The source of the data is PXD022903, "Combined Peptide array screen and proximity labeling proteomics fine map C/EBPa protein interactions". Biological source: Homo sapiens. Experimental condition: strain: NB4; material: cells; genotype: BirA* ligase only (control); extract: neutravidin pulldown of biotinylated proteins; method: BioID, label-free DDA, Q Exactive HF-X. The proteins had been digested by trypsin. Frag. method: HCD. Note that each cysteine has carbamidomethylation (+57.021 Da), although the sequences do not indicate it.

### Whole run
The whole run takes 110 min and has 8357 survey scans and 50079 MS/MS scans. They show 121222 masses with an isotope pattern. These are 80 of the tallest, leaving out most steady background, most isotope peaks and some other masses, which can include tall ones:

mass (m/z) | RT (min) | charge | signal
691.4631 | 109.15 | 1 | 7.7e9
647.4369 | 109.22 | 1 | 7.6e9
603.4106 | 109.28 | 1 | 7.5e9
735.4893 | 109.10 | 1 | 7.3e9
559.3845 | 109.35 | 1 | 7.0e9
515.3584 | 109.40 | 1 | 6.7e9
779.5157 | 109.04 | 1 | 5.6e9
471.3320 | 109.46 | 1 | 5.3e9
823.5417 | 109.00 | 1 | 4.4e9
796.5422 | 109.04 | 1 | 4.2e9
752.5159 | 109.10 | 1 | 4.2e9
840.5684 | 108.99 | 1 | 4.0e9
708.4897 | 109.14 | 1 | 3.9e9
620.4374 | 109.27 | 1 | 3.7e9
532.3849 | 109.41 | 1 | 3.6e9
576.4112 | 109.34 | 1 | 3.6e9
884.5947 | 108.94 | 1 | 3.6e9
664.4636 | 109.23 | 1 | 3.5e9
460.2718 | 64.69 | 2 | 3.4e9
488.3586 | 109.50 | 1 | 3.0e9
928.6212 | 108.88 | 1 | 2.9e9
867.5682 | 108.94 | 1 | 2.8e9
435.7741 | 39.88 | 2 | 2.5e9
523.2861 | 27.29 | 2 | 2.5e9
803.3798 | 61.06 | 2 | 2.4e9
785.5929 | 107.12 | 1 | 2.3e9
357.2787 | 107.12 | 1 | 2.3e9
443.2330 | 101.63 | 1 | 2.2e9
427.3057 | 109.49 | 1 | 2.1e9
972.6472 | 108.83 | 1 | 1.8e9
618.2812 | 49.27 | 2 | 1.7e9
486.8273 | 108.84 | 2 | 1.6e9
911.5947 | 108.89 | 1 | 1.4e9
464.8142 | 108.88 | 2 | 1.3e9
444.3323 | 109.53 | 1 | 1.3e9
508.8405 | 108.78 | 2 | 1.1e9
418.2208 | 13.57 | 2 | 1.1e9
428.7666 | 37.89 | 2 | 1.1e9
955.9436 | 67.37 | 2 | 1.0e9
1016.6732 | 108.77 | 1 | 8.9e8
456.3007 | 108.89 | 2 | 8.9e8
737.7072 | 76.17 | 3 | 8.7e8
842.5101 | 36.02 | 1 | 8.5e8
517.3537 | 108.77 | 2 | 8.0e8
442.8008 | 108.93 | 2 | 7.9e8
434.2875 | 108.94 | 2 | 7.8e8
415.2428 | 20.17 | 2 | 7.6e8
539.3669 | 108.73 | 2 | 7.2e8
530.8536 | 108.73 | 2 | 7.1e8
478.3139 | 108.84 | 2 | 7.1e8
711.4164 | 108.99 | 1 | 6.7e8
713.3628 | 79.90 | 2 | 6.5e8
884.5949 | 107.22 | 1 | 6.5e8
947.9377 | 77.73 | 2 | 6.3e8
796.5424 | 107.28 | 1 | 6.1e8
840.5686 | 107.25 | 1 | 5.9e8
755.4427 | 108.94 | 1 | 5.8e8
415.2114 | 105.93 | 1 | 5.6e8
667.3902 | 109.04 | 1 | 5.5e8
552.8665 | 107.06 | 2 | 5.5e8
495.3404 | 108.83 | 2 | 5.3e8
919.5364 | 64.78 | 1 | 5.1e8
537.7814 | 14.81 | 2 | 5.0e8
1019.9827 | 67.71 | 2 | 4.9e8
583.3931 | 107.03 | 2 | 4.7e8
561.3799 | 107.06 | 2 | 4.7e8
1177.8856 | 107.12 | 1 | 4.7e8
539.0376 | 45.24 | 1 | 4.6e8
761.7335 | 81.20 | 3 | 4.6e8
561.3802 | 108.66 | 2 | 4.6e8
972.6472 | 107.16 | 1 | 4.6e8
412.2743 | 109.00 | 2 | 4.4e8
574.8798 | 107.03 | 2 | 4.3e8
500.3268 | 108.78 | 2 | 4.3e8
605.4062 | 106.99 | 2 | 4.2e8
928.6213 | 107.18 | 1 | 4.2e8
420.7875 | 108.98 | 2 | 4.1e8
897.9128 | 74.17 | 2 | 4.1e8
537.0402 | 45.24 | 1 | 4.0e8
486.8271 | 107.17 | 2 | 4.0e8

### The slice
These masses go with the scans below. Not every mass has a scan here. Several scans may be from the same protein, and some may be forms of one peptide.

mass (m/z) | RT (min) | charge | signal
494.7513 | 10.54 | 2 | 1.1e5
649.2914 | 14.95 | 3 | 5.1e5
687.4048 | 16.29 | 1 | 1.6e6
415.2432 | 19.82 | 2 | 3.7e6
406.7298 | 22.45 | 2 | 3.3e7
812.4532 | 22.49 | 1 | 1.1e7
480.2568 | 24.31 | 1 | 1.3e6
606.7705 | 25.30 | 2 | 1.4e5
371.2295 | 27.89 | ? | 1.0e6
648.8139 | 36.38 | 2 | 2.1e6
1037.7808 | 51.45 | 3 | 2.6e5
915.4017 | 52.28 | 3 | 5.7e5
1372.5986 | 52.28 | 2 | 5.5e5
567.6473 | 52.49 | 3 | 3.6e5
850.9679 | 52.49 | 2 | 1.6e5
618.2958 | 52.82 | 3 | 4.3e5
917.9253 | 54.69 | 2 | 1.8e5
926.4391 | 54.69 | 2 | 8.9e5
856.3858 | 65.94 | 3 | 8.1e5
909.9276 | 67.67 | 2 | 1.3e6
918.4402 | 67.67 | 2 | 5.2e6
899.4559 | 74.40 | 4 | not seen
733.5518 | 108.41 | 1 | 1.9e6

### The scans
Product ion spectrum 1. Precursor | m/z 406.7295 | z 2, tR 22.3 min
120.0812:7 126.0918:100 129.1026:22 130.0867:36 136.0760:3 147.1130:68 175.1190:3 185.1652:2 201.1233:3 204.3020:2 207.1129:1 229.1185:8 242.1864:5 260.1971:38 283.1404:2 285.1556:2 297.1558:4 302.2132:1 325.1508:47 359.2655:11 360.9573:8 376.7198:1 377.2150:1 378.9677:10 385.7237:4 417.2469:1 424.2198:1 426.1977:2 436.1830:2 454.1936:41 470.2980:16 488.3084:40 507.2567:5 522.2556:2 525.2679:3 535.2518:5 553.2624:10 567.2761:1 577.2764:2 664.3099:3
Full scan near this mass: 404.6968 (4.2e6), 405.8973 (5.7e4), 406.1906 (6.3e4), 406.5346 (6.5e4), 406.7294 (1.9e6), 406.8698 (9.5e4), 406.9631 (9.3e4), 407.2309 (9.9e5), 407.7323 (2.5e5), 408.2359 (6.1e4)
Peak assignments: 147.11: y(1) +K, 260.20: y(2) +L, 359.27: y(3) +V, 488.31: y(4) +E, 325.15: b(3) +(pyro)-QVN, 454.19: b(4) +E, 553.26: b(5) +V, 129.10: y(1)-H2O, 130.09: y(1)-NH3, 242.19: y(2)-H2O, 470.30: y(4)-H2O, 436.18: b(4)-H2O, 535.25: b(5)-H2O, 297.16: a(3), 426.20: a(4), 525.27: a(5), 201.12: EV-CO internal, 229.12: EV internal
Best match: (pyro)-QVNEVLK (very high)

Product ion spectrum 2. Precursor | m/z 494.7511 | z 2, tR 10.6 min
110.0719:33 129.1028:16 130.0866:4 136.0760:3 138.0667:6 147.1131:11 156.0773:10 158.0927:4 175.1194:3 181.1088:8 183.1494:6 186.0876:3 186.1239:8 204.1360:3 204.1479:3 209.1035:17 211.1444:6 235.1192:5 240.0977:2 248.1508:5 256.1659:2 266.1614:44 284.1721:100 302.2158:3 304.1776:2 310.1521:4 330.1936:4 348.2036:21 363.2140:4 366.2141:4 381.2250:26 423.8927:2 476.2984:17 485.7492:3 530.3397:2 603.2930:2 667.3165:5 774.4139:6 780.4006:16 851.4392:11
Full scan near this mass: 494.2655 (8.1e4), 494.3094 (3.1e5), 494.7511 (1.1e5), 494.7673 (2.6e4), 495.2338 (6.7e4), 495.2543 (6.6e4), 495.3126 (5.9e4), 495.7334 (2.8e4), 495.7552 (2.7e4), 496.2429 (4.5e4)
Peak assignments: 175.12: y(1) +R, 667.32: y(5), 780.40: y(6) +L, 851.44: y(7) +A, 209.10: b(2) +HA, 158.09: y(1)-NH3, 304.18: b(3)-H2O, 181.11: a(2), 485.75: precursor-H2O++, 110.07: imm H, 136.08: imm Y
Best match: HALSYNQR (very high)

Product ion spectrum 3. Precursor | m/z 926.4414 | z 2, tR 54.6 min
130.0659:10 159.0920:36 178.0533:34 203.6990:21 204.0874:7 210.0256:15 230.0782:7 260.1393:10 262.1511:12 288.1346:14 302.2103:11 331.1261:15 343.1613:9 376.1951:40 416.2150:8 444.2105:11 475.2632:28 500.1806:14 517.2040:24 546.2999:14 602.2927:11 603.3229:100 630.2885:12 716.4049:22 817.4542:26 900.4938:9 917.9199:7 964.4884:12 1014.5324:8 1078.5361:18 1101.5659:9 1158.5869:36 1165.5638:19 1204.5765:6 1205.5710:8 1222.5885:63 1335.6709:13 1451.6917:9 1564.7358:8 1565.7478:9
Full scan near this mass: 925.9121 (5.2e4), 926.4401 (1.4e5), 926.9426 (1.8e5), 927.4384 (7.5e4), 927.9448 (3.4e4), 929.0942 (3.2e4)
Peak assignments: 262.15: y(2) +SR, 376.20: y(3) +N, 475.26: y(4) +V, 546.30: y(5) +A, 603.32: y(6) +G, 716.40: y(7) +I, 817.45: y(8) +T, 964.49: y(9) +M(ox), 1078.54: y(10) +N, 1165.56: y(11) +S, 1222.59: y(12) +G, 1335.67: y(13) +L, 1564.74: y(15) +ND, 288.13: b(2) +WT, 517.20: b(4) +ND, 630.29: b(5) +L, 900.49: y(9)-CH4SO, 1014.53: y(10)-CH4SO, 1101.57: y(11)-CH4SO, 1158.59: y(12)-CH4SO, 1204.58: y(12)-H2O, 500.18: b(4)-NH3, 260.14: a(2), 602.29: a(5), 917.92: precursor-NH3++, 230.08: ND internal, 331.13: TND internal, 343.16: NDL internal, 444.21: TNDL internal, 159.09: imm W, 1205.57: y(12)-H2O iso1, 1565.75: y(15) iso1
Best match: WTNDLGSNM(ox)TIGAVNSR (very high)

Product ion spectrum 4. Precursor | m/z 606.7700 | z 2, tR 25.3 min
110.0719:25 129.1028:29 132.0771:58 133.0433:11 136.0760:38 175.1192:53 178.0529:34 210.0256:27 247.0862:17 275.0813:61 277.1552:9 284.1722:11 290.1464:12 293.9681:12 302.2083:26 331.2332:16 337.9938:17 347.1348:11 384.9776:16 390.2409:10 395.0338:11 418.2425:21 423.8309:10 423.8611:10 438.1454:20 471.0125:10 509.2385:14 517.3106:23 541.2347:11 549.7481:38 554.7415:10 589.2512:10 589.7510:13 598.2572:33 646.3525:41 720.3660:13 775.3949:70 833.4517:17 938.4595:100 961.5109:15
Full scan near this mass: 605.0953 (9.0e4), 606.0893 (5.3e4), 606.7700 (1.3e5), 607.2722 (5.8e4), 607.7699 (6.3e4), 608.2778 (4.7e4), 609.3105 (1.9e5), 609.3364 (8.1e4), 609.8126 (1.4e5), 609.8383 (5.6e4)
Peak assignments: 175.12: y(1) +R, 290.15: y(2) +D, 418.24: y(3) +K, 517.31: y(4) +V, 646.35: y(5) +E, 775.39: y(6) +E, 938.46: y(7) +Y, 549.75: y(8)++ +C, 275.08: b(2) +NC, 438.15: b(3) +Y, 541.23: y(8)-NH3++, 247.09: a(2), 598.26: precursor-NH3++, 133.04: imm C(cam), 136.08: imm Y
Best match: NCYEEVKDR (very high)

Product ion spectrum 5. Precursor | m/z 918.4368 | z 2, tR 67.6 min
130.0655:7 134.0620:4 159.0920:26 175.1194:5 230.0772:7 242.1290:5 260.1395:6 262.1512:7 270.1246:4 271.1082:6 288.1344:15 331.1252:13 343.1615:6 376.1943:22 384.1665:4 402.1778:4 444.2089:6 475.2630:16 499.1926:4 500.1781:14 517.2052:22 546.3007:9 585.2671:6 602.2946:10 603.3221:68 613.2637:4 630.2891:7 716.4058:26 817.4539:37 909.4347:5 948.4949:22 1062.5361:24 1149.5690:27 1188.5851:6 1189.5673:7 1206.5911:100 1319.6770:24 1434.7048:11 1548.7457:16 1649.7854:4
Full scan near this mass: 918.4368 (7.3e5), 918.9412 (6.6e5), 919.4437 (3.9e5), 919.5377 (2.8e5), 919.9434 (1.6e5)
Against scan 3, the neutral mass is about 16.01 Da lighter. Recurring here: scan 3's b(5), y(2), y(3), y(4), y(5), y(6), y(7) and y(8). Shifted by that mass: scan 3's y(9) to 948.49, y(10) to 1062.54, y(11) to 1149.57, y(12) to 1206.59, y(13) to 1319.68.
Peak assignments: 175.12: y(1) +R, 262.15: y(2) +S, 376.19: y(3) +N, 475.26: y(4) +V, 546.30: y(5) +A, 603.32: y(6) +G, 716.41: y(7) +I, 817.45: y(8) +T, 948.49: y(9) +M, 1062.54: y(10) +N, 1149.57: y(11) +S, 1206.59: y(12) +G, 1319.68: y(13) +L, 1434.70: y(14) +D, 1548.75: y(15) +N, 1649.79: y(16) +T, 288.13: b(2) +WT, 402.18: b(3) +N, 517.21: b(4) +D, 630.29: b(5) +L, 1188.59: y(12)-H2O, 1189.57: y(12)-NH3, 270.12: b(2)-H2O, 384.17: b(3)-H2O, 499.19: b(4)-H2O, 500.18: b(4)-NH3, 613.26: b(5)-NH3, 260.14: a(2), 602.29: a(5), 909.43: precursor-H2O++, 230.08: ND internal, 331.13: TND internal, 343.16: NDL internal, 444.21: TNDL internal, 159.09: imm W
Best match: WTNDLGSNMTIGAVNSR (very high)

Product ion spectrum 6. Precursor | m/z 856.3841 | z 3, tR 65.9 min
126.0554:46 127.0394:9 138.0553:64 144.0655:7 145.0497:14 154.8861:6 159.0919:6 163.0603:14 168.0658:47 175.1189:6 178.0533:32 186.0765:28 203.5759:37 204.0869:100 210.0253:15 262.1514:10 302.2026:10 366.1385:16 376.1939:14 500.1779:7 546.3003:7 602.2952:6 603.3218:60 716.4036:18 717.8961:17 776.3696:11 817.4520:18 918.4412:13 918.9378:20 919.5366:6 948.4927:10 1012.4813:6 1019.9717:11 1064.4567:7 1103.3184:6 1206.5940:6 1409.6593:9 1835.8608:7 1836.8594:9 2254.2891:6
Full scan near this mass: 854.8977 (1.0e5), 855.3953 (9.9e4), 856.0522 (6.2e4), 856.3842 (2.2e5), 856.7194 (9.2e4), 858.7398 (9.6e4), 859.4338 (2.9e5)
Peak assignments: 175.12: y(1) +R, 262.15: y(2) +S, 376.19: y(3) +N, 546.30: y(5) +AV, 603.32: y(6) +G, 716.40: y(7) +I, 817.45: y(8) +T, 948.49: y(9) +M, 1206.59: y(12) +GSN, 500.18: b(4)-NH3, 138.06: oxonium HexNAc fragment, 144.07: oxonium HexNAc fragment, 168.07: oxonium HexNAc-2H2O, 186.08: oxonium HexNAc-H2O, 204.09: oxonium HexNAc, 366.14: oxonium HexHexNAc, 918.44: Y0++, 1019.97: Y1++, 1835.86: Y0, 159.09: imm W, 918.94: Y0++ iso1, 1836.86: Y0 iso1
Best match: WTNDLGSN(HexNAc2Hex2)MTIGAVNSR with an M+1 precursor (high)

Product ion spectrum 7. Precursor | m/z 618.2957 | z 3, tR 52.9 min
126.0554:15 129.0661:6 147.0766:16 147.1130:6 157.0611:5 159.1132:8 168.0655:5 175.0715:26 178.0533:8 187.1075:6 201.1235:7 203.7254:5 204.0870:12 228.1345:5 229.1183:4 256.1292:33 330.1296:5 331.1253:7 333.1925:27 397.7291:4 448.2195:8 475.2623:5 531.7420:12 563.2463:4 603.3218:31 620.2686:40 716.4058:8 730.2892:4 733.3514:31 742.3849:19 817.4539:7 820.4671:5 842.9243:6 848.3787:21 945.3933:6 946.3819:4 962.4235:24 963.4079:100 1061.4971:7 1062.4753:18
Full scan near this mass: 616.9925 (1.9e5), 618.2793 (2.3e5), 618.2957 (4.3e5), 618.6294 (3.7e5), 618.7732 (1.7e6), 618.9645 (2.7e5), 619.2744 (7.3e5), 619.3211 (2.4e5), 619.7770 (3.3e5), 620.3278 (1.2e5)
Peak assignments: 475.26: y(4), 603.32: y(6) +GA, 716.41: y(7) +I, 817.45: y(8) +T, 1061.50: y(10)-NH3
Best match: WTNDLGSNM(ox)TIGAVNSR with an M+1 precursor (moderate); or W(ox)TNDLGSNMTIGAVNSR with an M+1 precursor (very low)
The peaks do not settle the modification site.

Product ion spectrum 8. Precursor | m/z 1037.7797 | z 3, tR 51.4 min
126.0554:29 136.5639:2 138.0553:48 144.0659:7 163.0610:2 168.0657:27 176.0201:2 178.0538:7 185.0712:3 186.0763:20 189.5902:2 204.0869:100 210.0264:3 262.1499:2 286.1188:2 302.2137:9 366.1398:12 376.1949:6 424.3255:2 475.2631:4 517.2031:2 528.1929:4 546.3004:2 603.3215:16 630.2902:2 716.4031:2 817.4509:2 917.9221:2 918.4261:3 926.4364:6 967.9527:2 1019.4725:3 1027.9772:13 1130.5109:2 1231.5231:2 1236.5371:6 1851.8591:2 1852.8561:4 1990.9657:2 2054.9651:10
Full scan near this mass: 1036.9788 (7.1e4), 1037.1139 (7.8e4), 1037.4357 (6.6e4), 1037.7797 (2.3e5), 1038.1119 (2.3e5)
Peak assignments: 262.15: y(2) +SR, 376.19: y(3) +N, 475.26: y(4) +V, 546.30: y(5) +A, 603.32: y(6) +G, 716.40: y(7) +I, 817.45: y(8) +T, 517.20: b(4), 630.29: b(5) +L, 138.06: oxonium HexNAc fragment, 144.07: oxonium HexNAc fragment, 168.07: oxonium HexNAc-2H2O, 186.08: oxonium HexNAc-H2O, 204.09: oxonium HexNAc, 366.14: oxonium HexHexNAc, 528.19: oxonium Hex2HexNAc, 926.44: Y0++, 1027.98: Y1++, 1851.86: Y0, 2054.97: Y1, 1852.86: Y0 iso1
Best match: WTNDLGSN(HexNAc3Hex4)M(ox)TIGAVNSR with an M+2 precursor (high)

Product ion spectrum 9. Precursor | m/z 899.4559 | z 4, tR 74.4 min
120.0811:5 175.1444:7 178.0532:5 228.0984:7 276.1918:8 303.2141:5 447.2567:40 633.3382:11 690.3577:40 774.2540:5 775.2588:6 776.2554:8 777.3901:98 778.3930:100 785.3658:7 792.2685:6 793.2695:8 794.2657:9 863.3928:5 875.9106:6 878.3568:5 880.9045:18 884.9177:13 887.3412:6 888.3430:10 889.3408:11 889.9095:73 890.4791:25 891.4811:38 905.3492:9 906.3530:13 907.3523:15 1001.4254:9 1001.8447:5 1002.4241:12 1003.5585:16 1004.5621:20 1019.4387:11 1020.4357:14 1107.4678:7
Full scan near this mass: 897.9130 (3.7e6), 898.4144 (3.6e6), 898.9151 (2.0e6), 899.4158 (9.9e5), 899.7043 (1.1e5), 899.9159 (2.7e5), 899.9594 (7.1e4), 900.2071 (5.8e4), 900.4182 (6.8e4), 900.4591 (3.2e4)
Peak assignments: nothing assigned
Best match: no confident match

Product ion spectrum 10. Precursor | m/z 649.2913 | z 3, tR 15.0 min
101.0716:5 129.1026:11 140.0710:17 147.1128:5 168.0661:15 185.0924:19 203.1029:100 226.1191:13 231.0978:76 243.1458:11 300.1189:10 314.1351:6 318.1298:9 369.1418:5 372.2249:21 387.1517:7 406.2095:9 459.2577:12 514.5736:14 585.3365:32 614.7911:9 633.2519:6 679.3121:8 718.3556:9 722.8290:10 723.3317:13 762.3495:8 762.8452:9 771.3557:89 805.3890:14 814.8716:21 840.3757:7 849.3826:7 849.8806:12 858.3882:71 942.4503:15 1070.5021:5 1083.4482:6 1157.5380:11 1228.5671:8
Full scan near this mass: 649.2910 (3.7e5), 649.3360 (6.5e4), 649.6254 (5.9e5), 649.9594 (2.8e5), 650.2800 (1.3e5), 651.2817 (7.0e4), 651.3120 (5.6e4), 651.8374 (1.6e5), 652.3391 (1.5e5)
Peak assignments: 147.11: y(1) +K, 372.22: y(3) +PQ, 459.26: y(4) +S, 718.36: y(6) +MQ, 805.39: y(7) +S, 942.45: y(8) +H, 1070.50: y(9) +Q, 1157.54: y(10) +S, 1228.57: y(11) +A, 614.79: y(11)++, 679.31: y(12)++ +E, 722.83: y(13)++ +S, 771.36: y(14)++ +P, 814.87: y(15)++ +S, 858.39: y(16)++ +S, 231.10: b(2) +TE, 318.13: b(3) +S, 129.10: y(1)-H2O, 762.35: y(14)-H2O++, 762.85: y(14)-NH3++, 849.38: y(16)-H2O++, 849.88: y(16)-NH3++, 300.12: b(3)-H2O, 387.15: b(4)-H2O, 203.10: a(2), 185.09: SP internal, 226.12: PQ internal, 314.14: PSE internal, 101.07: imm Q, 723.33: y(13)++ iso1
Best match: TESSPSEASQHSMQSPQK (very high)

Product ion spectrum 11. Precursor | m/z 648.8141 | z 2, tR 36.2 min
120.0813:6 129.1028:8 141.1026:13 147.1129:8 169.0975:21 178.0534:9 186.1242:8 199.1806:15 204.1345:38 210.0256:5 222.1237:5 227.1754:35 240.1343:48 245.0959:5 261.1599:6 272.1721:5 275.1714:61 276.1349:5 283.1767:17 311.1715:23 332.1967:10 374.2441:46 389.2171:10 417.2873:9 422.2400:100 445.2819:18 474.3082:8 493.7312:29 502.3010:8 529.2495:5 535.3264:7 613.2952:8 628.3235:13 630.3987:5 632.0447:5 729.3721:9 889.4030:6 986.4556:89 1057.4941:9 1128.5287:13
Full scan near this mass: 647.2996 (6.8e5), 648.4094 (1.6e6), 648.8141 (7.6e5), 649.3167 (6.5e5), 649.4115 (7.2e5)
Peak assignments: 272.17: y(2) +PR, 628.32: y(5) +PCV, 729.37: y(6) +T, 889.40: y(7) +C, 986.46: y(8) +P, 493.73: y(8)++, 1057.49: y(9) +A, 529.25: y(9)++, 1128.53: y(10) +A, 613.30: y(11)++ +P, 169.10: b(2) +AP, 240.13: b(3) +A, 311.17: b(4) +A, 222.12: b(3)-H2O, 141.10: a(2), 283.18: a(4)
Best match: APAAPCTPCVPR (very high)

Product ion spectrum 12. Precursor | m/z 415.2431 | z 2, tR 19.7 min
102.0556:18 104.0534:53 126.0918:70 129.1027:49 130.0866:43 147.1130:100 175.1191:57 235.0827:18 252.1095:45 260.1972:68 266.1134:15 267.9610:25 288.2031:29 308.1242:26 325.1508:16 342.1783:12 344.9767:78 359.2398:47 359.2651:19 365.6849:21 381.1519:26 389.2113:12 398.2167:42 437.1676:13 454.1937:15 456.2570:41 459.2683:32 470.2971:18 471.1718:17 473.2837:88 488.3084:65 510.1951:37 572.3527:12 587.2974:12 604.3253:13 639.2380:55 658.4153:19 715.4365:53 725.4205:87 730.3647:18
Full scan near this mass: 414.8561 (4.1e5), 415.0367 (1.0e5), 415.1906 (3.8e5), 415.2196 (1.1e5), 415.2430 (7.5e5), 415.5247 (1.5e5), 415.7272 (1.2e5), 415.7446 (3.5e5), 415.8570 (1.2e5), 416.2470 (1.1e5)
Compared with scan 1, this peptide measures about 17.03 Da heavier. Recurring here: scan 1's y(1), y(2), y(3) and y(4). Shifted by that mass: scan 1's b(3) to 342.18.
Peak assignments: 147.11: y(1) +K, 260.20: y(2) +L, 359.27: y(3) +V, 488.31: y(4) +E, 342.18: b(3) +QVN, 129.10: y(1)-H2O, 130.09: y(1)-NH3, 470.30: y(4)-H2O, 325.15: b(3)-NH3, 454.19: b(4)-NH3, 102.06: imm E
Best match: QVNEVLK (very high)

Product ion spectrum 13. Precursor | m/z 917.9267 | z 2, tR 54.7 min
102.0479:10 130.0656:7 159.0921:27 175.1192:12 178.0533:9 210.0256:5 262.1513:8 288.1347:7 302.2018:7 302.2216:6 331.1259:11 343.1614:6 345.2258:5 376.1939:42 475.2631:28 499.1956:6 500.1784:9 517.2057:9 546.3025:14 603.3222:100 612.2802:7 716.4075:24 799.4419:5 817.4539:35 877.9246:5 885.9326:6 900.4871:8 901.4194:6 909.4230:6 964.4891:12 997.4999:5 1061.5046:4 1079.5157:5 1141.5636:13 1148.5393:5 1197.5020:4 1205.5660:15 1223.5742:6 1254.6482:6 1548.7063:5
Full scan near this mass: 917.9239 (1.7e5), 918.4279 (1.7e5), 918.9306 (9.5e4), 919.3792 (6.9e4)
Against scan 3, the neutral mass is about 17.03 Da lighter. The peaks in common include that scan's y(2), y(3), y(4), y(5), y(6), y(7), y(8) and y(9). Shifted by that mass: scan 3's y(10) to 1061.50, y(11) to 1148.54, y(12) to 1205.57.
Peak assignments: 175.12: y(1) +R, 262.15: y(2) +S, 376.19: y(3) +N, 475.26: y(4) +V, 546.30: y(5) +A, 603.32: y(6) +G, 716.41: y(7) +I, 817.45: y(8) +T, 964.49: y(9) +M(ox), 1061.50: y(10) +N(-nh3), 1148.54: y(11) +S, 1205.57: y(12) +G, 288.13: b(2) +WT, 517.21: b(4) +ND, 799.44: y(8)-H2O, 900.49: y(9)-CH4SO, 1141.56: y(12)-CH4SO, 1254.65: y(13)-CH4SO, 499.20: b(4)-H2O, 500.18: b(4)-NH3, 612.28: b(5)-H2O, 331.13: TND internal, 343.16: NDL internal, 159.09: imm W
Best match: WTNDLGSN(-nh3)M(ox)TIGAVNSR (moderate)

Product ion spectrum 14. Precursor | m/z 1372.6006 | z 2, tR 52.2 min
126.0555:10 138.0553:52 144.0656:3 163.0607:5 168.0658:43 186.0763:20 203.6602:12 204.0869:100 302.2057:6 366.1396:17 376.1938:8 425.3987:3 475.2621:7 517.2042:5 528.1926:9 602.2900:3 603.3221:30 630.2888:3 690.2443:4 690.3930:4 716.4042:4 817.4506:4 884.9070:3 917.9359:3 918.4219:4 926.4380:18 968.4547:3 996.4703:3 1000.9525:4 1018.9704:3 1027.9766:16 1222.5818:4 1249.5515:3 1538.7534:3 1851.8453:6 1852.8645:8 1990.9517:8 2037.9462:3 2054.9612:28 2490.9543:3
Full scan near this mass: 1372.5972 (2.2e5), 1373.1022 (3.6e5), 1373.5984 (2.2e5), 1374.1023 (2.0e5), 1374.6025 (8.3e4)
Peak assignments: 376.19: y(3) +NSR, 475.26: y(4) +V, 603.32: y(6) +GA, 716.40: y(7) +I, 817.45: y(8) +T, 1222.58: y(12), 517.20: b(4), 630.29: b(5) +L, 1249.55: b(11), 602.29: a(5), 138.06: oxonium HexNAc fragment, 144.07: oxonium HexNAc fragment, 168.07: oxonium HexNAc-2H2O, 186.08: oxonium HexNAc-H2O, 204.09: oxonium HexNAc, 366.14: oxonium HexHexNAc, 528.19: oxonium Hex2HexNAc, 926.44: Y0++, 1027.98: Y1++, 2054.96: Y1
Best match: WTNDLGSN(HexNAc2Hex3)M(ox)TIGAVNSR (high)

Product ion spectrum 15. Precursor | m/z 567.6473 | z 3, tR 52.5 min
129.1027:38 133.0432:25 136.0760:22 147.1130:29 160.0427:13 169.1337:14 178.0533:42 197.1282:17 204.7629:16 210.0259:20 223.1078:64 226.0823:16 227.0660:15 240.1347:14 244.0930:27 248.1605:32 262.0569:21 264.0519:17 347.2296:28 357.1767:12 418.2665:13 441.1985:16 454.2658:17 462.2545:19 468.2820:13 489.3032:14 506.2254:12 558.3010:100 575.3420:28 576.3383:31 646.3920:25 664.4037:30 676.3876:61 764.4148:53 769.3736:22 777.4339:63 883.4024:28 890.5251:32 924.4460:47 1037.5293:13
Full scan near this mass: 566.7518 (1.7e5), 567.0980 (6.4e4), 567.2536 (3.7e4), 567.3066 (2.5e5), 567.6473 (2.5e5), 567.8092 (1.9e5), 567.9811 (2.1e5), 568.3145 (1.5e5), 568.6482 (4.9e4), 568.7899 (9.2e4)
Peak assignments: 147.11: y(1) +K, 347.23: y(3) +SL, 418.27: y(4) +A, 489.30: y(5) +A, 576.34: y(6) +S, 764.41: y(8) +ST, 924.45: y(9) +C, 1037.53: y(10) +I, 468.28: b(4), 664.40: b(6) +PV, 129.10: y(1)-H2O, 777.43: y(15)-H2O++, 240.13: b(2)-H2O, 646.39: b(6)-H2O, 133.04: imm C(cam)
Best match: EKPLPVICSTSAASLK (very high)

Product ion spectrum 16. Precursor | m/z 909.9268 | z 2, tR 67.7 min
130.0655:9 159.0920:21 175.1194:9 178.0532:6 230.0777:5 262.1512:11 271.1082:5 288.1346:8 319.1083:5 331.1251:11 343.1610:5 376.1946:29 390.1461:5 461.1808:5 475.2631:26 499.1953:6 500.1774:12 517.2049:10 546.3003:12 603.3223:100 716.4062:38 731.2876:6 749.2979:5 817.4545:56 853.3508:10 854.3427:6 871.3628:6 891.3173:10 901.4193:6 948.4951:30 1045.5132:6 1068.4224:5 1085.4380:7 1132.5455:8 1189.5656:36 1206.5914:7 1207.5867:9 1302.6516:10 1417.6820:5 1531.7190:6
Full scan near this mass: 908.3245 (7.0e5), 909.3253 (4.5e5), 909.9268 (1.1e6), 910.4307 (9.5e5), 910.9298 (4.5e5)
Against scan 5, this peptide measures about 17.02 Da lighter. Recurring here: scan 5's y(2), y(3), y(4), y(5), y(6), y(7), y(8) and y(9). Shifted by that mass: scan 5's y(10) to 1045.51, y(11) to 1132.55, y(12) to 1189.57, y(13) to 1302.65, y(14) to 1417.68.
Peak assignments: 175.12: y(1) +R, 262.15: y(2) +S, 376.19: y(3) +N, 475.26: y(4) +V, 546.30: y(5) +A, 603.32: y(6) +G, 716.41: y(7) +I, 817.45: y(8) +T, 948.50: y(9) +M, 1045.51: y(10) +N(-nh3), 1132.55: y(11) +S, 1189.57: y(12) +G, 1302.65: y(13) +L, 1417.68: y(14) +D, 1531.72: y(15) +N, 288.13: b(2) +WT, 517.20: b(4) +ND, 871.36: b(8), 499.20: b(4)-H2O, 500.18: b(4)-NH3, 853.35: b(8)-H2O, 1085.44: b(10)-H2O, 901.42: precursor-NH3++, 230.08: ND internal, 331.13: TND internal, 343.16: NDL internal, 159.09: imm W
Best match: WTNDLGSN(-nh3)MTIGAVNSR (moderate)

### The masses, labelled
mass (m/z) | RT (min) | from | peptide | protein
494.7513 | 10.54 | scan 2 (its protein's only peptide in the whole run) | HALSYNQR | SMC6 (rests on one peptide)
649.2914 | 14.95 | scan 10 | TESSPSEASQHSMQSPQK | SCML2
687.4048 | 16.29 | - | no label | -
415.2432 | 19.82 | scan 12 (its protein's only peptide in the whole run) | QVNEVLK | HMCN1 (rests on one peptide)
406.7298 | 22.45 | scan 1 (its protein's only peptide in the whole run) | (pyro)-QVNEVLK | HMCN1 (rests on one peptide)
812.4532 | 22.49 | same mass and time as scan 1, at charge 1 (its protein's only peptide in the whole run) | (pyro)-QVNEVLK | HMCN1 (rests on one peptide)
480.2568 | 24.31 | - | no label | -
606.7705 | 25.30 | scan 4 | NCYEEVKDR | CFL1
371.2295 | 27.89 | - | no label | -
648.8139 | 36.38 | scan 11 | APAAPCTPCVPR | -
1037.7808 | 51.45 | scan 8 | WTNDLGSN(HexNAc3Hex4)M(ox)TIGAVNSR with an M+2 precursor | AVD of Gallus gallus, a contaminant
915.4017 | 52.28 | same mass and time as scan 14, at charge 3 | WTNDLGSN(HexNAc2Hex3)M(ox)TIGAVNSR | AVD of Gallus gallus, a contaminant
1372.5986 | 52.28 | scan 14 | WTNDLGSN(HexNAc2Hex3)M(ox)TIGAVNSR | AVD of Gallus gallus, a contaminant
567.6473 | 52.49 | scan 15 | EKPLPVICSTSAASLK | SCML2
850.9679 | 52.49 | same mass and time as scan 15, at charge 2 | EKPLPVICSTSAASLK | SCML2
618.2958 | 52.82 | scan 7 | WTNDLGSNM(ox)TIGAVNSR with an M+1 precursor (site uncertain) | AVD of Gallus gallus, a contaminant
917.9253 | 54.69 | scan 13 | WTNDLGSN(-nh3)M(ox)TIGAVNSR (uncertain) | AVD of Gallus gallus, a contaminant, if the peptide is right
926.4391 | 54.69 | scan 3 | WTNDLGSNM(ox)TIGAVNSR | AVD of Gallus gallus, a contaminant
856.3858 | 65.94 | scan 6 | WTNDLGSN(HexNAc2Hex2)MTIGAVNSR with an M+1 precursor | AVD of Gallus gallus, a contaminant
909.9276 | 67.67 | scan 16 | WTNDLGSN(-nh3)MTIGAVNSR (uncertain) | AVD of Gallus gallus, a contaminant, if the peptide is right
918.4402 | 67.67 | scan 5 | WTNDLGSNMTIGAVNSR | AVD of Gallus gallus, a contaminant
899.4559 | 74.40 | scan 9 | no label | -
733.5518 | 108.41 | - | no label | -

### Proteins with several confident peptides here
- Scans 10 and 15: 2 peptides of Sex comb on midleg-like protein 2 (SCML2, Q9UQR0). These scans cover residues 253-270 and 317-332 of its 700 residues.